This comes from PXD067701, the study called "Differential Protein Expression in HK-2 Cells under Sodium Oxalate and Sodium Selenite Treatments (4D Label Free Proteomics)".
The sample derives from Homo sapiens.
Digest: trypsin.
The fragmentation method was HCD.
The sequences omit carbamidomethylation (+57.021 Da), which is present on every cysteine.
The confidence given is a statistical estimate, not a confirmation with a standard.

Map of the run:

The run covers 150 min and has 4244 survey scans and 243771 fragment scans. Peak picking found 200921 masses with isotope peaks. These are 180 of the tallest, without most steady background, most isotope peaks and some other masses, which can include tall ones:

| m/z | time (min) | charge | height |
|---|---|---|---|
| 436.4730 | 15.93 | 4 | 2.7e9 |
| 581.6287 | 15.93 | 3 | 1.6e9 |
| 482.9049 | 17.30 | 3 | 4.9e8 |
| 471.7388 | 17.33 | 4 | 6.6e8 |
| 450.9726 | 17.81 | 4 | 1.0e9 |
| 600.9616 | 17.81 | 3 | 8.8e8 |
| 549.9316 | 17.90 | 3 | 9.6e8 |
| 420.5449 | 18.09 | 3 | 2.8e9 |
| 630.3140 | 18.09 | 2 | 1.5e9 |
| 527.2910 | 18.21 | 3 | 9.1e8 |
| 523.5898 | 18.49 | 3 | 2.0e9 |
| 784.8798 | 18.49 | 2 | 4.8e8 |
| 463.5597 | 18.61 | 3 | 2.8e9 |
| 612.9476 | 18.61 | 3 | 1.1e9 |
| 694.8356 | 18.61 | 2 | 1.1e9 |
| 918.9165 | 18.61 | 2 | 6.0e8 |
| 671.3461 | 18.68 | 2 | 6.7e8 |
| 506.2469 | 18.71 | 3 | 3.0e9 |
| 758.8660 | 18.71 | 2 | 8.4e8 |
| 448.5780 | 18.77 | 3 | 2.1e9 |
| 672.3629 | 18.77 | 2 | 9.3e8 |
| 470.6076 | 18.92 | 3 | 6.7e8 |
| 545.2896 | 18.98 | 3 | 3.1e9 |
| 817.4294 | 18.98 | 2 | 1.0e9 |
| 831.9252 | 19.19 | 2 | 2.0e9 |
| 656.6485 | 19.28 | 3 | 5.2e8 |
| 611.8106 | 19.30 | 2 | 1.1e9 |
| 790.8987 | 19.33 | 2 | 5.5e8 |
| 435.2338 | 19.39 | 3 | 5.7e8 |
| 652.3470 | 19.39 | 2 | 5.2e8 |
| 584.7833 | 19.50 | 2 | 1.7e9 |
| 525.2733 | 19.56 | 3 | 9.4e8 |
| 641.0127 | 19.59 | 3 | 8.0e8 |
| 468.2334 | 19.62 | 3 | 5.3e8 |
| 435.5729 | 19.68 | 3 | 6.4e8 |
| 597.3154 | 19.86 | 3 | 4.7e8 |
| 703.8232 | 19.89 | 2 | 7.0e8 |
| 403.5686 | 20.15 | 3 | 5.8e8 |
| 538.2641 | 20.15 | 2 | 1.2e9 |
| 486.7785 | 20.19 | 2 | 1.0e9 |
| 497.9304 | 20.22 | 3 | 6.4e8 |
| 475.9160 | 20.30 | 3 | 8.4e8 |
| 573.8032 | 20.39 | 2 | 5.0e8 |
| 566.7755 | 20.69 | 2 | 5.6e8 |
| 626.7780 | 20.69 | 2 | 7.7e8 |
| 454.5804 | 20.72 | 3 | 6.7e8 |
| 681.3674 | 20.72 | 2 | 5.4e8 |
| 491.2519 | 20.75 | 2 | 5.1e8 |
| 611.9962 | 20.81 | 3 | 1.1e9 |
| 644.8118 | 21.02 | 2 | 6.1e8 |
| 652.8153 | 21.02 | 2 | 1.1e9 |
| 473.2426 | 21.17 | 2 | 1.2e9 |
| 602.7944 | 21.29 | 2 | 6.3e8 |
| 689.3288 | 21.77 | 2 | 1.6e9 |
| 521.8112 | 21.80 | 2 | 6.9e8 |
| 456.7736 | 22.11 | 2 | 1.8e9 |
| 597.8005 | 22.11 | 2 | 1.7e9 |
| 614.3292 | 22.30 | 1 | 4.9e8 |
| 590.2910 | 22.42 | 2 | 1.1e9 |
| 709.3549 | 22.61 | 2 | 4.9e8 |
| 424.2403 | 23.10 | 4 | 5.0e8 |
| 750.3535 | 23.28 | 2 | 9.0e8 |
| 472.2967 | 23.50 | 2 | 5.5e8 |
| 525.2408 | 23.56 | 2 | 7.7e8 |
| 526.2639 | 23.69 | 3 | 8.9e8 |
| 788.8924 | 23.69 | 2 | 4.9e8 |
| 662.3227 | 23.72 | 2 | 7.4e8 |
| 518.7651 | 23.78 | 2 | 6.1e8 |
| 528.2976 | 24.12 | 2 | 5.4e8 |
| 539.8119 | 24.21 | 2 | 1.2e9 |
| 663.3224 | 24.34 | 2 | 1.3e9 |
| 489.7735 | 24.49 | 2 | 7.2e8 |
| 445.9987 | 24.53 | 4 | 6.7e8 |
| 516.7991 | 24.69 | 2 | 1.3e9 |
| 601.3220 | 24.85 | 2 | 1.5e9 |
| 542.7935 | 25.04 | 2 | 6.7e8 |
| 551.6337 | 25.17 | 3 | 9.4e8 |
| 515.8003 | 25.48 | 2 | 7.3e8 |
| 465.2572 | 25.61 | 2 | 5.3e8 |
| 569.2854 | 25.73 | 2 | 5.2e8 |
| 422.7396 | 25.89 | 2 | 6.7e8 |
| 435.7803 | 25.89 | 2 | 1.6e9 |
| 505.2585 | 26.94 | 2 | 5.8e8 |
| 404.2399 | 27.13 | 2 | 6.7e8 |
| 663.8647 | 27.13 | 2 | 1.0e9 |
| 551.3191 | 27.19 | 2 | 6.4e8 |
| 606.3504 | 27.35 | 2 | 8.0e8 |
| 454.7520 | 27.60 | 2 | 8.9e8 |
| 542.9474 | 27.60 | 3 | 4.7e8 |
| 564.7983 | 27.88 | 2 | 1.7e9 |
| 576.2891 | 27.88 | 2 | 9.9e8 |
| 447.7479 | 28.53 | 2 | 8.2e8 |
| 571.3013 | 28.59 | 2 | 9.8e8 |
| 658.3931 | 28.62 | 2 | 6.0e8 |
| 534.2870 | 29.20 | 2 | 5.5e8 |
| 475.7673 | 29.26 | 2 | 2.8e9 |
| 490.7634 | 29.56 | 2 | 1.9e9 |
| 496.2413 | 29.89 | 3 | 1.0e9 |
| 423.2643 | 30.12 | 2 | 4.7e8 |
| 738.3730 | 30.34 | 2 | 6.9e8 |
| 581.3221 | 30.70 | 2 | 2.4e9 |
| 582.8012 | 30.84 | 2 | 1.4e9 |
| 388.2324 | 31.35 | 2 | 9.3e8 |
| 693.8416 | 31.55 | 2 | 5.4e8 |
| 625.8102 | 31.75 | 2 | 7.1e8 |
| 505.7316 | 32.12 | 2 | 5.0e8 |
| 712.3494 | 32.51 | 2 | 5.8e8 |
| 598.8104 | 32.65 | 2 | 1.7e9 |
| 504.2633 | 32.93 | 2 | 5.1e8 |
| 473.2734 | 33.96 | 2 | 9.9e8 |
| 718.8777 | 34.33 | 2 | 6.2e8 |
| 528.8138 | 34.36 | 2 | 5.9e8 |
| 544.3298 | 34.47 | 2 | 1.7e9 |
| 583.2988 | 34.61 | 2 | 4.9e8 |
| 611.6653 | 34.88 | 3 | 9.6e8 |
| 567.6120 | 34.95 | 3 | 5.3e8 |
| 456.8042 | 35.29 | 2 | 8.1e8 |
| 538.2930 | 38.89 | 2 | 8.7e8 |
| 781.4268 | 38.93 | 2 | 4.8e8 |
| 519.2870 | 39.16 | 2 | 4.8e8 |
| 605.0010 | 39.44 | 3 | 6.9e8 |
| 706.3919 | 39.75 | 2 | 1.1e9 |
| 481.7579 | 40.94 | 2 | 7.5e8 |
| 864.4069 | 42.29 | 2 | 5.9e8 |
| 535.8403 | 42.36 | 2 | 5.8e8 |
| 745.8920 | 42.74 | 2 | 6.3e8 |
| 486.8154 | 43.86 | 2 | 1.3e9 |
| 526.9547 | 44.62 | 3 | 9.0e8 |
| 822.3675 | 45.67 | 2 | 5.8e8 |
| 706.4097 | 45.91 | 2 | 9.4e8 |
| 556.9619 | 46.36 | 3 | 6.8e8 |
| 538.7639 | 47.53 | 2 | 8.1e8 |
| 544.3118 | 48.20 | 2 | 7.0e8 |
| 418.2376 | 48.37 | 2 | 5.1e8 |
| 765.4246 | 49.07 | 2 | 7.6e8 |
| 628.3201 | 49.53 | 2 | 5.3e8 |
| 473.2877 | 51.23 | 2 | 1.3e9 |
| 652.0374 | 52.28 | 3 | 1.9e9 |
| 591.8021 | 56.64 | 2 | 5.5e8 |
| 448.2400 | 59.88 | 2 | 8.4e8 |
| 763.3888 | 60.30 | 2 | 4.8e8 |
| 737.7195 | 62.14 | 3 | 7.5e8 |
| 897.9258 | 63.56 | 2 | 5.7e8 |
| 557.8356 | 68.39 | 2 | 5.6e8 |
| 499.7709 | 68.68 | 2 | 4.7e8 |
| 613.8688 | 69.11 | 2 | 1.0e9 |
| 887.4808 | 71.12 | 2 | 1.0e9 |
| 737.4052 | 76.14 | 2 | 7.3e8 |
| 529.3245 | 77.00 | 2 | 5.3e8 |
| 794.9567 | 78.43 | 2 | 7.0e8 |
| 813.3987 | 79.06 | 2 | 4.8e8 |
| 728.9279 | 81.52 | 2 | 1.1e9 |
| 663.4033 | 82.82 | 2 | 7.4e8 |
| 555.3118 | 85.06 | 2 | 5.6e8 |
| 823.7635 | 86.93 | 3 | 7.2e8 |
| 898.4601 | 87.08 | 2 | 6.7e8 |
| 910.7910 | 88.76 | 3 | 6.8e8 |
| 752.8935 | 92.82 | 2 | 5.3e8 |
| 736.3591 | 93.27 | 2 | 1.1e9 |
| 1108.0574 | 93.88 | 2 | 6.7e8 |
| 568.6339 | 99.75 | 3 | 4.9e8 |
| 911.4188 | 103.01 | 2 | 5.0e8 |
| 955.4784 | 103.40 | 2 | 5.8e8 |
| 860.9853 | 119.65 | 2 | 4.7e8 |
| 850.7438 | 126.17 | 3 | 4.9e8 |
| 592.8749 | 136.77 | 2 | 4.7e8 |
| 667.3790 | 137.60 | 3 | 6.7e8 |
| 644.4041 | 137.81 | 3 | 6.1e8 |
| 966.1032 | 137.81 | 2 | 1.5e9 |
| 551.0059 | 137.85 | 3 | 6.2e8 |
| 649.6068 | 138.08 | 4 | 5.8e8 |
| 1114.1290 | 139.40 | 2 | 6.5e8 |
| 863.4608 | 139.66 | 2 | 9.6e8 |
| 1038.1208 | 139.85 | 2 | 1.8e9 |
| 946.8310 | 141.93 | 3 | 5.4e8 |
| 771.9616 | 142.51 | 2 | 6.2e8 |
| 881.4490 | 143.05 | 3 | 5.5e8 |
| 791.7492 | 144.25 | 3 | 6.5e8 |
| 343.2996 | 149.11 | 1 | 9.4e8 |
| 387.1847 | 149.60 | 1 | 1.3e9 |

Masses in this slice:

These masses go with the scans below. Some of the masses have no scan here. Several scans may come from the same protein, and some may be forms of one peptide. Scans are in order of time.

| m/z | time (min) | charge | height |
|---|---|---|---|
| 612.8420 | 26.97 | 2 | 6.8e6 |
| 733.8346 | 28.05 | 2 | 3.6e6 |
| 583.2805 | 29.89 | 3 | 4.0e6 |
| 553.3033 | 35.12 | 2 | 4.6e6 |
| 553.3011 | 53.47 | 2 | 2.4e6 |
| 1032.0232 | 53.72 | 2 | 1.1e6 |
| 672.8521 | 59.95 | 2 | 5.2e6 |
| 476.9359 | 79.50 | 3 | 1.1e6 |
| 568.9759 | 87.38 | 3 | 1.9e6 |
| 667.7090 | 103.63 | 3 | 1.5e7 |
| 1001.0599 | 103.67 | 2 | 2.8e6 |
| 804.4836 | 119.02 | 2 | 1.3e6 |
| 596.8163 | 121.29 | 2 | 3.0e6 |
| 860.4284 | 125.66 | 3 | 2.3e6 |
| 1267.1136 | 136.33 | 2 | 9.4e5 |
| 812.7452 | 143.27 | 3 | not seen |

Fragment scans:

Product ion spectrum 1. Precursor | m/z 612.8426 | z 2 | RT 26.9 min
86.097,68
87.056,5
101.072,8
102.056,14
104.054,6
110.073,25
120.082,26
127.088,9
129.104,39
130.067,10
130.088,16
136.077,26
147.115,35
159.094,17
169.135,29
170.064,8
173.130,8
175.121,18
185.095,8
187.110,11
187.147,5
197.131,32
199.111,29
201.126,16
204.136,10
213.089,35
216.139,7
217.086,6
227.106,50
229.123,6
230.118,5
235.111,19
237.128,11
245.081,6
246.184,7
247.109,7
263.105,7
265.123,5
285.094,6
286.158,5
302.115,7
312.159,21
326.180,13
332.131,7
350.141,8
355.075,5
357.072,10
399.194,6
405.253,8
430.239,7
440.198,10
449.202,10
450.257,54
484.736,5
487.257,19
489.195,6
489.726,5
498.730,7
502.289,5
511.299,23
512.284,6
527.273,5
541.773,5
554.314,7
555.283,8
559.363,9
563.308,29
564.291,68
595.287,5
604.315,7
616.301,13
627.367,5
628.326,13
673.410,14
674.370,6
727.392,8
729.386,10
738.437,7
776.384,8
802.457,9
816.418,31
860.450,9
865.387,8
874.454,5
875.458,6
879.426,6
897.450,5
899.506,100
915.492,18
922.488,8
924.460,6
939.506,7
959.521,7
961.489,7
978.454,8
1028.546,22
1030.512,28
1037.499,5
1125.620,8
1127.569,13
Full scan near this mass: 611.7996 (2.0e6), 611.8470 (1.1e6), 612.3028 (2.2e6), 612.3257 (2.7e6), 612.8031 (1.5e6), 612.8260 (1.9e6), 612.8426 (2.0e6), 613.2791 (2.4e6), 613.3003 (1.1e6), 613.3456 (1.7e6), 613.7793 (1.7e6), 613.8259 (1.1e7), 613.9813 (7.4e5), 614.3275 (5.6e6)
Best candidate: VPEPENSALLR (firm)
Source protein: 26S proteasome non-ATPase regulatory subunit 2 (PSMD2, Q13200)
Interpreted peaks:
m/z 86.097: Imm-L/I
m/z 87.056: Imm-N
m/z 102.056: Imm-E
m/z 169.135: a2
m/z 175.121: y1
m/z 197.131: b2
m/z 450.257: y8^2+
m/z 559.363: y5
m/z 563.308: y10^2+
m/z 673.410: y6
m/z 802.457: y7
m/z 899.506: y8
m/z 1028.546: y9

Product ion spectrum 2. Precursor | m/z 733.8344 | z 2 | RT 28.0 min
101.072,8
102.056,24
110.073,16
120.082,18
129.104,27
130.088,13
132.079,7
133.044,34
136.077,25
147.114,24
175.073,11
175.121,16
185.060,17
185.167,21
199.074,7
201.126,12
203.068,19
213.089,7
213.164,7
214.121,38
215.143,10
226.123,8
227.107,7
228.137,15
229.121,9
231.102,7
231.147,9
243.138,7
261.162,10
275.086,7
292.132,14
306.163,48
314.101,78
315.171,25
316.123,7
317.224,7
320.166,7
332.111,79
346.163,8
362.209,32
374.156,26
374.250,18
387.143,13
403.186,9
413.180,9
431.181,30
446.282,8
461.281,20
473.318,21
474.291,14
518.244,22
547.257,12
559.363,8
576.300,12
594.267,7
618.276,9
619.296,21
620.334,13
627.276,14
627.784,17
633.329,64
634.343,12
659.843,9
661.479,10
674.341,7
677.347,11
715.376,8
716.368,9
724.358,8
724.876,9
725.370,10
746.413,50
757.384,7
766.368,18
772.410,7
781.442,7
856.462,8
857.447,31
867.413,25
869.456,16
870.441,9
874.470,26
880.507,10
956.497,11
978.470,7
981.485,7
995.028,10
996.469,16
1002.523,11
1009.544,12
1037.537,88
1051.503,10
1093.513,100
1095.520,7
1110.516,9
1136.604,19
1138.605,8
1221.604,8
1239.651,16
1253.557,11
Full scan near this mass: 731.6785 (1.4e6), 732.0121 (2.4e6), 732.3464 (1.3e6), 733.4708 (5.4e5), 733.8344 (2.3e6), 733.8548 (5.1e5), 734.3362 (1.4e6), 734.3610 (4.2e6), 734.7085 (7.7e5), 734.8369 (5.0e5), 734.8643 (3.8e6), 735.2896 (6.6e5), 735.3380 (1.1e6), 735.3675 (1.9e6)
Best candidate: VNCPETFTPDMR (firm)
Source protein: Pyruvate dehydrogenase phosphatase regulatory subunit, mitochondrial (PDPR, Q8NCN5)
Interpreted peaks:
m/z 102.056: Imm-E
m/z 120.082: Imm-F
m/z 133.044: Imm-C(cam)
m/z 175.121: y1
m/z 214.121: b2
m/z 306.163: y2
m/z 346.163: a3
m/z 374.156: b3
m/z 403.186: y3-18
m/z 518.244: y4
m/z 547.257: y9^2+
m/z 618.276: y10-18^2+
m/z 619.296: y5
m/z 627.276: y10^2+
m/z 766.368: y6
m/z 867.413: y7
m/z 996.469: y8
m/z 1093.513: y9
m/z 1253.557: y10

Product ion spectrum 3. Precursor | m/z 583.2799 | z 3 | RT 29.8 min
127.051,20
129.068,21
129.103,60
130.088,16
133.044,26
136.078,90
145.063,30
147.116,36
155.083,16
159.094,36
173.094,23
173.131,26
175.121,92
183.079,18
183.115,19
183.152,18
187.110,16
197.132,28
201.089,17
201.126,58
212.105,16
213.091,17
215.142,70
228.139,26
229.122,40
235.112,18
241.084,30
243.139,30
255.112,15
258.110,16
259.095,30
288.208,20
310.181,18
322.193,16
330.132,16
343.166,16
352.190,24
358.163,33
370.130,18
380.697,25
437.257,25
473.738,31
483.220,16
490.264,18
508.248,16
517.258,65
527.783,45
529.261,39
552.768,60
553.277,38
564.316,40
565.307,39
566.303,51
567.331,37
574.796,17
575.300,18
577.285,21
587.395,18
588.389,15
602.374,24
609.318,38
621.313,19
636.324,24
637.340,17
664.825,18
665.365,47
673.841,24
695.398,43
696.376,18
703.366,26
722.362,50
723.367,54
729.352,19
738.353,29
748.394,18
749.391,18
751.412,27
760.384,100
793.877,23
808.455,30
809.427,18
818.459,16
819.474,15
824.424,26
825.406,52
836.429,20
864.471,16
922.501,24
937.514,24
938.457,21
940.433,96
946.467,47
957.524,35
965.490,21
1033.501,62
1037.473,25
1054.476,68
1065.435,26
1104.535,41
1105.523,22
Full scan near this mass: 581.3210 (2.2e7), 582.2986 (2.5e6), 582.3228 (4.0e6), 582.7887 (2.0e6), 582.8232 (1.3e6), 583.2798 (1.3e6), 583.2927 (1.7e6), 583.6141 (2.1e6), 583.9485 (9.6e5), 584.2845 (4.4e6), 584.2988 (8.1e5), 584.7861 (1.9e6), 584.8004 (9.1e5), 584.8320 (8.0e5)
Best candidate: GSQEELASWGHEYVR (firm)
Source protein: 26S proteasome non-ATPase regulatory subunit 2 (PSMD2, Q13200)
Interpreted peaks:
m/z 127.051: b2-18
m/z 136.078: Imm-Y
m/z 145.063: b2
m/z 159.094: Imm-W
m/z 175.121: y1
m/z 255.112: b3-18
m/z 352.190: y5^2+
m/z 380.697: y6^2+
m/z 437.257: y3
m/z 473.738: y7^2+
m/z 508.248: y8-18^2+
m/z 517.258: y8^2+
m/z 552.768: y9^2+
m/z 566.303: y4
m/z 577.285: p-18^3+
m/z 609.318: y10^2+
m/z 664.825: y11-18^2+
m/z 673.841: y11^2+
m/z 703.366: y5
m/z 729.352: y12-18^2+
m/z 738.353: y12^2+
m/z 760.384: y6
m/z 793.877: y13-17^2+
m/z 946.467: y7
m/z 1033.501: y8
m/z 1104.535: y9

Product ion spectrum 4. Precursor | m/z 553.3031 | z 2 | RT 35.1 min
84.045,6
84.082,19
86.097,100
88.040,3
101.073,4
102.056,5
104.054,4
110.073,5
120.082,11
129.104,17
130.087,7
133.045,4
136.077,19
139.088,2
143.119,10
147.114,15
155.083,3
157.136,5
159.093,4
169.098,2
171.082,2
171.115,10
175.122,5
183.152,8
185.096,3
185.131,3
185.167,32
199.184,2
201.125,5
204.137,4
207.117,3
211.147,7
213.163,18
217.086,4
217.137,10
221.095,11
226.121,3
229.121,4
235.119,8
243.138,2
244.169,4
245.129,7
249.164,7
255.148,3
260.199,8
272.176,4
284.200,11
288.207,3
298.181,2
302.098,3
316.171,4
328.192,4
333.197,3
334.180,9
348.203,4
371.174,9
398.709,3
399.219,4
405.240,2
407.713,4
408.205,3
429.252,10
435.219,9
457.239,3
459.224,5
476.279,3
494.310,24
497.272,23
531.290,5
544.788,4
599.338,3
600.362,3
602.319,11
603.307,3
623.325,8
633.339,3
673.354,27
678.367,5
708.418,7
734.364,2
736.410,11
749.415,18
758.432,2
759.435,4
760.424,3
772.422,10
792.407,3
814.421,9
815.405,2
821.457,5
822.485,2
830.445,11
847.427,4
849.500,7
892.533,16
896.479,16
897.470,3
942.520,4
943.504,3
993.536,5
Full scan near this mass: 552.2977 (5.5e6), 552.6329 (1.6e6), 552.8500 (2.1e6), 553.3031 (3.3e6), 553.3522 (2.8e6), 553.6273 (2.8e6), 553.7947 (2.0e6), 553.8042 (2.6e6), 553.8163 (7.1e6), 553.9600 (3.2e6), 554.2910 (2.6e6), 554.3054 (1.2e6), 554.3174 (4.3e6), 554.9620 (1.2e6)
Best candidate: YGLVAAMQPR (good)
Source protein: 26S proteasome non-ATPase regulatory subunit 2 (PSMD2, Q13200)
Interpreted peaks:
m/z 84.045: Imm-Q-17
m/z 86.097: Imm-L/I
m/z 101.073: Imm-Q
m/z 104.054: Imm-M
m/z 136.077: Imm-Y
m/z 175.122: y1
m/z 221.095: b2
m/z 255.148: y2-17
m/z 272.176: y2
m/z 284.200: int. LVA
m/z 316.171: b3-18
m/z 334.180: b3
m/z 544.788: p-17^2+
m/z 602.319: y5
m/z 673.354: y6
m/z 772.422: y7
m/z 942.520: y9

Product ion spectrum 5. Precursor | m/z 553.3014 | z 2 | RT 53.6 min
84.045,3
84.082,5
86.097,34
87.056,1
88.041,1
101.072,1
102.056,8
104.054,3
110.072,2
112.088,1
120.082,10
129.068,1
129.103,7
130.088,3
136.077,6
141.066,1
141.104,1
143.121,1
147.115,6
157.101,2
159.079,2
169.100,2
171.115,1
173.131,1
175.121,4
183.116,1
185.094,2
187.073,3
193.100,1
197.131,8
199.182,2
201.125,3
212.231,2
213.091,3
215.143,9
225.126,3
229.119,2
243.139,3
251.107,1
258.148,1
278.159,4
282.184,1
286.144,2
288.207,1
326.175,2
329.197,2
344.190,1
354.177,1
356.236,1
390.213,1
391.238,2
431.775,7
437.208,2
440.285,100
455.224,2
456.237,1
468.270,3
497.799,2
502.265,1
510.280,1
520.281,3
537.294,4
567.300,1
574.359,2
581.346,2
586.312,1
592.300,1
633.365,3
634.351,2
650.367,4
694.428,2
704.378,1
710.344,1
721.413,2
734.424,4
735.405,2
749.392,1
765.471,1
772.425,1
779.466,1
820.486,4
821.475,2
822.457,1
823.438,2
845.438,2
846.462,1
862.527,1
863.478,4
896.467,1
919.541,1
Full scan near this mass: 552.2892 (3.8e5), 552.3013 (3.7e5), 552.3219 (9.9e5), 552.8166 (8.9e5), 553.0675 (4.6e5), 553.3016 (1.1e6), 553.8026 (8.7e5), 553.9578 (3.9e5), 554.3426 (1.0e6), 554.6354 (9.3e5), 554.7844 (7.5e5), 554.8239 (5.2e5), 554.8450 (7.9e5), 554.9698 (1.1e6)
Best candidate: ELETLEIMK (good)
Source protein: Pyruvate dehydrogenase phosphatase regulatory subunit, mitochondrial (PDPR, Q8NCN5)
Interpreted peaks:
m/z 84.045: Imm-E-18
m/z 84.082: Imm-K-17
m/z 86.097: Imm-L/I
m/z 102.056: a1
m/z 104.054: Imm-M
m/z 129.103: y1-18
m/z 130.088: y1-17
m/z 147.115: y1
m/z 215.143: a2
m/z 225.126: b2-18
m/z 243.139: b2
m/z 278.159: y2
m/z 344.190: a3
m/z 391.238: y3
m/z 455.224: b4-18
m/z 502.265: y4-18
m/z 520.281: y4
m/z 586.312: b5
m/z 633.365: y5
m/z 734.424: y6
m/z 845.438: y7-18
m/z 863.478: y7

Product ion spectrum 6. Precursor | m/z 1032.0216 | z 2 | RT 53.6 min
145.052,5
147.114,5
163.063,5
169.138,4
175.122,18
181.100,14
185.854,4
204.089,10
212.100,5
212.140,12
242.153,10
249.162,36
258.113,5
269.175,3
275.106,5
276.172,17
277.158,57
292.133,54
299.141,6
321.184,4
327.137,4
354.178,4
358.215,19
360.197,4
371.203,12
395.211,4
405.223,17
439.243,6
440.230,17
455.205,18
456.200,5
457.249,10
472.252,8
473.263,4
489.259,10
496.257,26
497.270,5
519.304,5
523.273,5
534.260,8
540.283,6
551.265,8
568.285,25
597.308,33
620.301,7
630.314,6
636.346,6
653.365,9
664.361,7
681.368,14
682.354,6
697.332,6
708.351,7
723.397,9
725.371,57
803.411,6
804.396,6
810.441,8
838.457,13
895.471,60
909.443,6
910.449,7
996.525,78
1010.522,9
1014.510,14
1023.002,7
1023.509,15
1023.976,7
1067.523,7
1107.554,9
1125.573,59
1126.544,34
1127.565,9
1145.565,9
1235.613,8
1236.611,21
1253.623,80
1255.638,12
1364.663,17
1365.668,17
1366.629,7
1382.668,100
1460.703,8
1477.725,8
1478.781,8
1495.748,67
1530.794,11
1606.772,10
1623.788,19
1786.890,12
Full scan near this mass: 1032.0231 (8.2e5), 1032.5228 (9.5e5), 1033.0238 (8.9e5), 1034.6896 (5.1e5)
Best candidate: LYYQLEQETGIQTGYTR (firm)
Source protein: Pyruvate dehydrogenase phosphatase regulatory subunit, mitochondrial (PDPR, Q8NCN5)
Interpreted peaks:
m/z 175.122: y1
m/z 242.153: int. QL
m/z 249.162: a2
m/z 258.113: int. EQ
m/z 276.172: y2
m/z 277.158: b2
m/z 292.133: int. YQ
m/z 299.141: int. YY-28
m/z 327.137: int. YY
m/z 439.243: y3
m/z 440.230: b3
m/z 496.257: y4
m/z 534.260: int. YQLE
m/z 551.265: b4-17
m/z 568.285: b4
m/z 597.308: y5
m/z 681.368: b5
m/z 708.351: y6-17
m/z 725.371: y6
m/z 803.411: y14-18^2+
m/z 838.457: y7
m/z 895.471: y8
m/z 996.525: y9
m/z 1023.002: p-18^2+
m/z 1023.509: p-17^2+
m/z 1067.523: b8
m/z 1107.554: y10-18
m/z 1125.573: y10
m/z 1235.613: y11-18
m/z 1236.611: y11-17
m/z 1253.623: y11
m/z 1364.663: y12-18
m/z 1365.668: y12-17
m/z 1382.668: y12
m/z 1477.725: y13-18
m/z 1495.748: y13
m/z 1606.772: b14-18
m/z 1786.890: y15

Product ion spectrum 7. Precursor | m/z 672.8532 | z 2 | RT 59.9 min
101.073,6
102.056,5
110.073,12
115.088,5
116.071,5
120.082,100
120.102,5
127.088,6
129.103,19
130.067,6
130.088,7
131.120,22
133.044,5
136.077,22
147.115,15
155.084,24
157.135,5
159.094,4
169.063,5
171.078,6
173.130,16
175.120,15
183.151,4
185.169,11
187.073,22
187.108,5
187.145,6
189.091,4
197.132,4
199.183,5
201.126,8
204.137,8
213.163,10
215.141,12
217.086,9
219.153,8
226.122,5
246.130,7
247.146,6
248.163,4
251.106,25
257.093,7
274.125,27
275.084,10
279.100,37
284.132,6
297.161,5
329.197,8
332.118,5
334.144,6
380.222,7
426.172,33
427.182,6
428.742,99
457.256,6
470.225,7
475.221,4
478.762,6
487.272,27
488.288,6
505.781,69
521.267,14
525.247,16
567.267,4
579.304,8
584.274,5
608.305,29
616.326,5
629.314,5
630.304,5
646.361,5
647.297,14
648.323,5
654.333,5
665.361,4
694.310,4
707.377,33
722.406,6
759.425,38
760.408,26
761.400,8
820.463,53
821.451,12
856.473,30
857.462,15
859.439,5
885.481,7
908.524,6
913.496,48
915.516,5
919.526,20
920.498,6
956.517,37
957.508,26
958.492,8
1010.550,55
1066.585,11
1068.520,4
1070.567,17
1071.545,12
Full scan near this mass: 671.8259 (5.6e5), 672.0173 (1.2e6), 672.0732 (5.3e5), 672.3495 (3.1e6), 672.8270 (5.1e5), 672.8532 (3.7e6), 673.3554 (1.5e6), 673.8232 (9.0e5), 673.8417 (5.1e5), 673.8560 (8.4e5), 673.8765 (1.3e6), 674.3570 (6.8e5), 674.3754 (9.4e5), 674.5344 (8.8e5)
Best candidate: DYFVIVSGTSTR (firm)
Source protein: Mitochondrial assembly of ribosomal large subunit protein 1 (MALSU1, Q96EH3)
Interpreted peaks:
m/z 120.082: Imm-F
m/z 136.077: Imm-Y
m/z 175.120: y1
m/z 251.106: a2
m/z 279.100: b2
m/z 426.172: b3
m/z 521.267: y5
m/z 525.247: b4
m/z 608.305: y6
m/z 707.377: y7
m/z 820.463: y8
m/z 919.526: y9
m/z 1066.585: y10

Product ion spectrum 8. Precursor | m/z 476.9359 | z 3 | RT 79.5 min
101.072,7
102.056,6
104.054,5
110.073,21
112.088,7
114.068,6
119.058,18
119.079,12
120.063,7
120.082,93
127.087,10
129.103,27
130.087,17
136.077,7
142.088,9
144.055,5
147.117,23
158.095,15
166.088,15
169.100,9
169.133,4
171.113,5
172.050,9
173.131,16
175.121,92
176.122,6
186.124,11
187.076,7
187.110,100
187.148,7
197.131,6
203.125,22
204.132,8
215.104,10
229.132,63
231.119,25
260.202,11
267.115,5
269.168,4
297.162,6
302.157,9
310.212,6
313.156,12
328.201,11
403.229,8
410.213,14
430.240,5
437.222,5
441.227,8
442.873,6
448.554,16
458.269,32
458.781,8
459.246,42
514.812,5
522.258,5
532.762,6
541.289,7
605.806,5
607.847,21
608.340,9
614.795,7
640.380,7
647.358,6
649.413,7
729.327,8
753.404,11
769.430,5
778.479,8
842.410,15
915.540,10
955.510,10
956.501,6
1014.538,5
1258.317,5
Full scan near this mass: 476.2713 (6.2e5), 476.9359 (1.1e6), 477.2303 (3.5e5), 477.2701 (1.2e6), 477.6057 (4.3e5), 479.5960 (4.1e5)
Best candidate: DVDAIHEYLLLK (good)
Source protein: Probable ATP-dependent RNA helicase DDX41 (DDX41, Q9UJV9)
Interpreted peaks:
m/z 102.056: Imm-E
m/z 110.073: Imm-H
m/z 129.103: y1-18
m/z 130.087: y1-17
m/z 136.077: Imm-Y
m/z 147.117: y1
m/z 187.110: a2
m/z 187.148: y3^2+
m/z 215.104: b2
m/z 260.202: y2
m/z 458.269: y7^2+
m/z 514.812: y8^2+
m/z 607.847: y10^2+
m/z 778.479: y6
m/z 915.540: y7

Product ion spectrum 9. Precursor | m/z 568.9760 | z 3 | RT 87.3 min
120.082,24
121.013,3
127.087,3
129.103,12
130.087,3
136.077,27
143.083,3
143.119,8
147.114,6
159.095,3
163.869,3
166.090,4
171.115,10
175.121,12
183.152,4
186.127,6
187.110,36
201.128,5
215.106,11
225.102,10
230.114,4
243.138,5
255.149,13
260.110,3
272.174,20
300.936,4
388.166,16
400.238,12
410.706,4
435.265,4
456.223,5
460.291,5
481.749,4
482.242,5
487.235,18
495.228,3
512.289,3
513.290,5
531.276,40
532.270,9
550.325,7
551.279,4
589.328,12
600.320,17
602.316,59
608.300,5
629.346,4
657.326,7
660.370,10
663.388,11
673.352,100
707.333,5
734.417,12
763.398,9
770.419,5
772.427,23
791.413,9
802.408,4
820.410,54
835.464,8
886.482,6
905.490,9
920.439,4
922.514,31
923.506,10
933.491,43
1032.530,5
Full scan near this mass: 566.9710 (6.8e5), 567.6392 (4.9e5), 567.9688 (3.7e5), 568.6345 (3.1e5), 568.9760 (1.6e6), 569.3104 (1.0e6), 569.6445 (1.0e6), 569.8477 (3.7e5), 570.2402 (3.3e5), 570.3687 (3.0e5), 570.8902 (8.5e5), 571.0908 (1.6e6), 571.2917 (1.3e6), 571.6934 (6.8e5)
Relative to scan 4, the neutral mass is about 599.31 Da heavier. Shared peaks include that scan's y1, y2, y5, y6 and y7. Shifted by that mass: scan 4's b2 to 820.410 (b7 here), b3 to 933.491 (b8 here).
Best candidate: SHYVLYGLVAAMQPR (firm)
Source protein: 26S proteasome non-ATPase regulatory subunit 2 (PSMD2, Q13200)
Interpreted peaks:
m/z 136.077: Imm-Y
m/z 143.083: int. AA
m/z 143.119: int. GL-28
m/z 171.115: int. GL
m/z 175.121: y1
m/z 225.102: b2
m/z 255.149: y2-17
m/z 260.110: int. MQ
m/z 272.174: y2
m/z 388.166: b3
m/z 400.238: y3
m/z 410.706: b7^2+
m/z 487.235: b4
m/z 513.290: int. HYVL
m/z 531.276: y4
m/z 600.320: b5
m/z 602.316: y5
m/z 673.352: y6
m/z 772.427: y7
m/z 802.408: b7-18
m/z 820.410: b7
m/z 933.491: b8

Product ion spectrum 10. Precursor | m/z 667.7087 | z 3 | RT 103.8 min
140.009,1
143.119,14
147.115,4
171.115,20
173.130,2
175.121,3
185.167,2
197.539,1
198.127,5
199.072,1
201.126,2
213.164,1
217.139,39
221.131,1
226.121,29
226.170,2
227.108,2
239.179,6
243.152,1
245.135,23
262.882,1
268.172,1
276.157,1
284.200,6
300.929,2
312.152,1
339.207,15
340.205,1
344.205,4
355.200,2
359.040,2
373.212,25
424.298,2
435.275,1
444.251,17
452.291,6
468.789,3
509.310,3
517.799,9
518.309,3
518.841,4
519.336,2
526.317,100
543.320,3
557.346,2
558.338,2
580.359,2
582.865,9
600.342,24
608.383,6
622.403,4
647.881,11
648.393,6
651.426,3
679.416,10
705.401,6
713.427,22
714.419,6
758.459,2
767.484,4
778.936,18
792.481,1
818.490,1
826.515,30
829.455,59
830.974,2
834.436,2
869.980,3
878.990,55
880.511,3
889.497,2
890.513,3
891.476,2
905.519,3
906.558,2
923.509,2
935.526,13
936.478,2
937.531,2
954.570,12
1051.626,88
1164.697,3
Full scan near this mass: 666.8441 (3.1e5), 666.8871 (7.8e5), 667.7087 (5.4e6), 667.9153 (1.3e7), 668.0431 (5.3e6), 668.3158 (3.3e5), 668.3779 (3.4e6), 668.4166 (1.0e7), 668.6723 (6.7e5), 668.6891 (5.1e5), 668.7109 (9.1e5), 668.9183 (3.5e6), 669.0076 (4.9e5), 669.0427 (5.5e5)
Best candidate: MLVTFDEELRPLPVSVR (firm)
Source protein: 26S proteasome non-ATPase regulatory subunit 2 (PSMD2, Q13200)
Interpreted peaks:
m/z 175.121: y1
m/z 217.139: a2
m/z 245.135: b2
m/z 344.205: b3
m/z 518.841: y9^2+
m/z 557.346: y5
m/z 647.881: y11^2+
m/z 705.401: y12^2+
m/z 767.484: y7
m/z 778.936: y13^2+
m/z 829.455: y14^2+
m/z 869.980: y15-18^2+
m/z 878.990: y15^2+
m/z 906.558: y8-17
m/z 935.526: y16^2+
Probable co-eluting peptide: GLIPQLIGVAPEK/2 at m/z 667.92, with y1 147.115, b2 171.115, y2 276.157, b3 284.200, y3 373.212, y4 444.251, b5 509.310, y5 543.320, y6 600.342, b6 622.403, y7 713.427, y8 826.515, y9 954.570, y10 1051.626

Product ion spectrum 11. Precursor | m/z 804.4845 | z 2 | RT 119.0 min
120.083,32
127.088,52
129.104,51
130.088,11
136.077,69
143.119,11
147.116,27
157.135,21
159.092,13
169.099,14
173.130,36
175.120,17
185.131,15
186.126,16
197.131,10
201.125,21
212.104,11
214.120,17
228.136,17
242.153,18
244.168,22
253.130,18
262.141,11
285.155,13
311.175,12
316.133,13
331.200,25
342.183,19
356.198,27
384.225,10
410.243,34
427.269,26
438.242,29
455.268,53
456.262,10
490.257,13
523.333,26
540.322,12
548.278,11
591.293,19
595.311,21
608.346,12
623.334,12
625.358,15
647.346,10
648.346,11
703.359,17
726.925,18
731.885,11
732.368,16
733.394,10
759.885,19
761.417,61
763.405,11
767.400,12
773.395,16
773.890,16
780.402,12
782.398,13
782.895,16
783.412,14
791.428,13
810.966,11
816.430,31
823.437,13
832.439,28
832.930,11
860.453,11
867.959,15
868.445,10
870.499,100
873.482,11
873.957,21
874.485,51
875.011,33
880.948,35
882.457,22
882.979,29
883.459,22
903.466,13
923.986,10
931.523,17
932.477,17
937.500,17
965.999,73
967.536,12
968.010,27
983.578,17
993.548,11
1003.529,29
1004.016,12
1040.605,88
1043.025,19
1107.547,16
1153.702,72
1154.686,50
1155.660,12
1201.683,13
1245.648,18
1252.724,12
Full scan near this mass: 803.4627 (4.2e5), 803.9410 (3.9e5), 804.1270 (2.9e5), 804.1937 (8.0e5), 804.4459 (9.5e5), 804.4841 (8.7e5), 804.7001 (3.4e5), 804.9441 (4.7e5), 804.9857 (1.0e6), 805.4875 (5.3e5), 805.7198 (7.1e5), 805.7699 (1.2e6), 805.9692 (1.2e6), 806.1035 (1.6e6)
Best candidate: AGLNVIGIPSEIISPK (firm)
Source protein: Pyruvate dehydrogenase phosphatase regulatory subunit, mitochondrial (PDPR, Q8NCN5)
Interpreted peaks:
m/z 129.104: y1-18
m/z 130.088: y1-17
m/z 147.116: y1
m/z 242.153: b3
m/z 244.168: y2
m/z 331.200: y3
m/z 356.198: b4
m/z 427.269: a5
m/z 438.242: b5-17
m/z 455.268: b5
m/z 608.346: b7-17
m/z 625.358: b7
m/z 870.499: y8
m/z 983.578: y9
m/z 1040.605: y10
m/z 1153.702: y11

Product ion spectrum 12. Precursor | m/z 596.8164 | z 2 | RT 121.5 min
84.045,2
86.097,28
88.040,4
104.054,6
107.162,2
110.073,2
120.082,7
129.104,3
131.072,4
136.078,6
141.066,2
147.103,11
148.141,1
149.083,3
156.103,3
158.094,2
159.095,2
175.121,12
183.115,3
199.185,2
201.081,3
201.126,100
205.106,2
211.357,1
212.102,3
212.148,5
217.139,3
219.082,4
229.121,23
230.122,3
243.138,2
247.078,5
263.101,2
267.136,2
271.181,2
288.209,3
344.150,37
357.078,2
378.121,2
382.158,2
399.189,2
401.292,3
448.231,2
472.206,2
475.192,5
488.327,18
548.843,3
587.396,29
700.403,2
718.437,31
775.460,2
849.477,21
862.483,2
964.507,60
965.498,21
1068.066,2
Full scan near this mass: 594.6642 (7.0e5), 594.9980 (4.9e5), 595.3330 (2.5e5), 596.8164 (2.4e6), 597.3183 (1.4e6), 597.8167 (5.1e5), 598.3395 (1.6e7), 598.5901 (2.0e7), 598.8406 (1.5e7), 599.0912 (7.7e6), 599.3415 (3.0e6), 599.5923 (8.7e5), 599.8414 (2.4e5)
Best candidate: DIDMMVSLLR (firm)
Source protein: Mitochondrial assembly of ribosomal large subunit protein 1 (MALSU1, Q96EH3)
Interpreted peaks:
m/z 86.097: Imm-L/I
m/z 88.040: a1
m/z 104.054: Imm-M
m/z 158.094: y1-17
m/z 175.121: y1
m/z 201.126: a2
m/z 219.082: int. DM-28
m/z 229.121: b2
m/z 247.078: int. DM
m/z 271.181: y2-17
m/z 288.209: y2
m/z 344.150: b3
m/z 378.121: int. DMM
m/z 401.292: y3
m/z 475.192: b4
m/z 488.327: y4
m/z 587.396: y5
m/z 718.437: y6
m/z 849.477: y7
m/z 964.507: y8

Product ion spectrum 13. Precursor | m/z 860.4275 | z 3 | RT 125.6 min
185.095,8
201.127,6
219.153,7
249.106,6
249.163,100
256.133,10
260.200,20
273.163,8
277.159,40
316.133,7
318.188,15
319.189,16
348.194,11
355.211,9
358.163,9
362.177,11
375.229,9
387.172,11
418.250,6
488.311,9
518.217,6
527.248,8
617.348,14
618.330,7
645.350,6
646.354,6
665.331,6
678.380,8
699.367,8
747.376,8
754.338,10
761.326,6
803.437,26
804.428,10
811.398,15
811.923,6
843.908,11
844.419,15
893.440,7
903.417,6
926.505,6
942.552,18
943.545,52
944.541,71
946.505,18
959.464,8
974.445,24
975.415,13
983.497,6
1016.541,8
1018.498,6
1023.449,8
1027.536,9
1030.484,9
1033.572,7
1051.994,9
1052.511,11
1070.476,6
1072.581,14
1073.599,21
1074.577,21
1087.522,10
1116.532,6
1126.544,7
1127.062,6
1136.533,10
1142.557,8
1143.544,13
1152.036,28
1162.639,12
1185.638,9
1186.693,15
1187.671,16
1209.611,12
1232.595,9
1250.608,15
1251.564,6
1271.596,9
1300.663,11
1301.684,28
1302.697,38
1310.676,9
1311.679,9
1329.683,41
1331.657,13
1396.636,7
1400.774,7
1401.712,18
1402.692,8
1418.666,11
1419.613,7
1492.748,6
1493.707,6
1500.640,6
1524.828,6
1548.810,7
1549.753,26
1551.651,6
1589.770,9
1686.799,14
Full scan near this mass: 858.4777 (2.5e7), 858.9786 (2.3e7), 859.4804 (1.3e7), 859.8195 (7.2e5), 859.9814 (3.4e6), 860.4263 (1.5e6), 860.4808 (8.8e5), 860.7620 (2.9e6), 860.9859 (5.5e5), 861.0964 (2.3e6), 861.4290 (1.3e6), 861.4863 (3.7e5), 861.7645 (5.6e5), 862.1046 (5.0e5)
Best candidate: YLAEWMVHGYPSENVWELDLK (firm)
Source protein: Pyruvate dehydrogenase phosphatase regulatory subunit, mitochondrial (PDPR, Q8NCN5)
Interpreted peaks:
m/z 249.163: a2
m/z 260.200: y2
m/z 277.159: b2
m/z 348.194: b3
m/z 358.163: int. ELD
m/z 375.229: y3
m/z 387.172: int. AEW
m/z 488.311: y4
m/z 527.248: int. PSENV
m/z 617.348: y5
m/z 665.331: y11^2+
m/z 803.437: y6
m/z 843.908: y14^2+
m/z 893.440: b7
m/z 1016.541: y8
m/z 1030.484: b8
m/z 1051.994: y17^2+
m/z 1087.522: b9
m/z 1116.532: y18^2+
m/z 1143.544: y19-17^2+
m/z 1152.036: y19^2+
m/z 1232.595: y10
m/z 1311.679: y11-18
m/z 1329.683: y11
m/z 1492.748: y12
m/z 1549.753: y13
m/z 1686.799: y14

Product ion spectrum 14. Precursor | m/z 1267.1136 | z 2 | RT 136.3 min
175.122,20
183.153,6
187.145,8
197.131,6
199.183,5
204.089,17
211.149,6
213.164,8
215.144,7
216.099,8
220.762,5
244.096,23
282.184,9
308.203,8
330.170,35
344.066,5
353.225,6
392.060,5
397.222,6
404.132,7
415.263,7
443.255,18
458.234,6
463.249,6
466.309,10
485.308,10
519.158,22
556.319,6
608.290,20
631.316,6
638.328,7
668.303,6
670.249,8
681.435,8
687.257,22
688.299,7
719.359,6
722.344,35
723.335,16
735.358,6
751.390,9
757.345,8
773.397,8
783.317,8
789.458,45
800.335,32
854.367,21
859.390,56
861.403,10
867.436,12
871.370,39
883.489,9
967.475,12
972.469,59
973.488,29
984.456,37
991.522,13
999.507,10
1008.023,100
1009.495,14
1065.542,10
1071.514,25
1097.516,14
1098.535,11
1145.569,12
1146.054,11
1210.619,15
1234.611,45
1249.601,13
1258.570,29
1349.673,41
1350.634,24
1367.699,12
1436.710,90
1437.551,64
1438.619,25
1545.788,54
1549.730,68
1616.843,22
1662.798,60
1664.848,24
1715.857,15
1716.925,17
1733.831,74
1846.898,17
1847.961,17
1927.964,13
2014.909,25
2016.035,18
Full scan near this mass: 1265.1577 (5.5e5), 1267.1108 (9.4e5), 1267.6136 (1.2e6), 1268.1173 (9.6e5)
Best candidate: NECDPALALLSDYVLHNSNTMR (firm)
Source protein: 26S proteasome non-ATPase regulatory subunit 2 (PSMD2, Q13200)
Interpreted peaks:
m/z 175.122: y1
m/z 213.164: int. VL
m/z 216.099: a2
m/z 244.096: b2
m/z 282.184: int. PAL
m/z 404.132: b3
m/z 466.309: int. PALAL
m/z 519.158: b4
m/z 608.290: y5
m/z 687.257: b6
m/z 722.344: y6
m/z 783.317: b7-17
m/z 800.335: b7
m/z 859.390: y7
m/z 867.436: y15^2+
m/z 871.370: b8
m/z 972.469: y8
m/z 984.456: b9
m/z 999.507: y18-17^2+
m/z 1008.023: y18^2+
m/z 1065.542: y19^2+
m/z 1097.516: b10
m/z 1145.569: y20^2+
m/z 1234.611: y10
m/z 1258.570: p-17^2+
m/z 1549.730: y13
m/z 1662.798: y14
m/z 1715.857: y15-18
m/z 1733.831: y15

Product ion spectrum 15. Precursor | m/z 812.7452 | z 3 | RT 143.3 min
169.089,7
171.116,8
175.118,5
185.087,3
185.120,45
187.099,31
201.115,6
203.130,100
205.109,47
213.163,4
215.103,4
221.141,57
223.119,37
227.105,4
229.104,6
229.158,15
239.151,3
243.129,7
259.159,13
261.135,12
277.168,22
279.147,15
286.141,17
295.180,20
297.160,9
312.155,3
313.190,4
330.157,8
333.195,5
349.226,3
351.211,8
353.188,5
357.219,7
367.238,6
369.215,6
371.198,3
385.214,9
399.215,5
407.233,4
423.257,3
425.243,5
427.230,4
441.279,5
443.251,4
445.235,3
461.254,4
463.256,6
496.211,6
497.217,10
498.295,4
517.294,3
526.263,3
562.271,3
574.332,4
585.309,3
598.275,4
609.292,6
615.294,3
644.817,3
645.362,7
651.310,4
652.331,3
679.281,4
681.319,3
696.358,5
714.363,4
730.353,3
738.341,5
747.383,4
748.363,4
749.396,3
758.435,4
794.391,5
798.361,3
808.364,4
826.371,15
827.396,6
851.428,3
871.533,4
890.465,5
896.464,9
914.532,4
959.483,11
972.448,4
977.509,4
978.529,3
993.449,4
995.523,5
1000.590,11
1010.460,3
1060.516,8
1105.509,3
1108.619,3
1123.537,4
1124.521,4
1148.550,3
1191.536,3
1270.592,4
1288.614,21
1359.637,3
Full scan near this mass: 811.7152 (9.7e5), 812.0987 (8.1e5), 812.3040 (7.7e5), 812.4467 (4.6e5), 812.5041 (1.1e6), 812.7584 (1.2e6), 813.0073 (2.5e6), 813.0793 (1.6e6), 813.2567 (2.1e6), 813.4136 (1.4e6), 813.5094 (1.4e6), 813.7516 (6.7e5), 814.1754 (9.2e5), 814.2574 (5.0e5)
Best candidate: AVDVLSELSYAPMTPDHFPSLF (good)
Source protein: Pyruvate dehydrogenase phosphatase regulatory subunit, mitochondrial (PDPR, Q8NCN5)
Interpreted peaks:
m/z 171.116: b2
m/z 286.141: b3
m/z 385.214: b4
m/z 463.256: y4
m/z 498.295: b5
m/z 644.817: y11^2+
m/z 696.358: b7-18
m/z 714.363: b7
m/z 747.383: y6
m/z 896.464: b9-18
m/z 959.483: y8
m/z 1060.516: y9
m/z 1124.521: y20-18^2+
m/z 1191.536: y10
m/z 1270.592: y11-18
m/z 1288.614: y11
m/z 1359.637: y12

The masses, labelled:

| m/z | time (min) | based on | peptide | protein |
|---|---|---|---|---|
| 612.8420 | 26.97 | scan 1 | VPEPENSALLR | PSMD2 |
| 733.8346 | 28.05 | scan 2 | VNCPETFTPDMR | PDPR |
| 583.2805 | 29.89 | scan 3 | GSQEELASWGHEYVR | PSMD2 |
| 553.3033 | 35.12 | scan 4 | YGLVAAMQPR | PSMD2 |
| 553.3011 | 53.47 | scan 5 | ELETLEIMK | PDPR |
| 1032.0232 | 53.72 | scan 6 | LYYQLEQETGIQTGYTR | PDPR |
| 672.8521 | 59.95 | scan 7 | DYFVIVSGTSTR | MALSU1 |
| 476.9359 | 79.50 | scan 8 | DVDAIHEYLLLK | DDX41 |
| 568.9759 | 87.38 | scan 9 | SHYVLYGLVAAMQPR | PSMD2 |
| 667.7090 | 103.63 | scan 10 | MLVTFDEELRPLPVSVR | PSMD2 |
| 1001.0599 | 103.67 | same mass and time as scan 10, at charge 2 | MLVTFDEELRPLPVSVR | PSMD2 |
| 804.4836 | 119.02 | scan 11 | AGLNVIGIPSEIISPK | PDPR |
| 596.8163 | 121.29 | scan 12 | DIDMMVSLLR | MALSU1 |
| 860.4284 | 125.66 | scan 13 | YLAEWMVHGYPSENVWELDLK | PDPR |
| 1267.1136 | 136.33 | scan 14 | NECDPALALLSDYVLHNSNTMR | PSMD2 |
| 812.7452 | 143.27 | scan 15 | AVDVLSELSYAPMTPDHFPSLF | PDPR |

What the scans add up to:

- Scans 1, 3, 4, 9, 10 and 14: 6 peptides of 26S proteasome non-ATPase regulatory subunit 2 (PSMD2, Q13200). These scans cover residues 146-160, 240-250, 457-478 and 814-845 of its 908 residues.
- Scans 2, 5, 6, 11, 13 and 15: 6 peptides of Pyruvate dehydrogenase phosphatase regulatory subunit, mitochondrial (PDPR, Q8NCN5). These scans cover residues 108-124, 145-160, 345-353, 355-366, 398-418 and 631-652 of its 879 residues.
- Scans 7 and 12: 2 peptides of Mitochondrial assembly of ribosomal large subunit protein 1 (MALSU1, Q96EH3). These scans cover residues 93-102 and 122-133 of its 234 residues.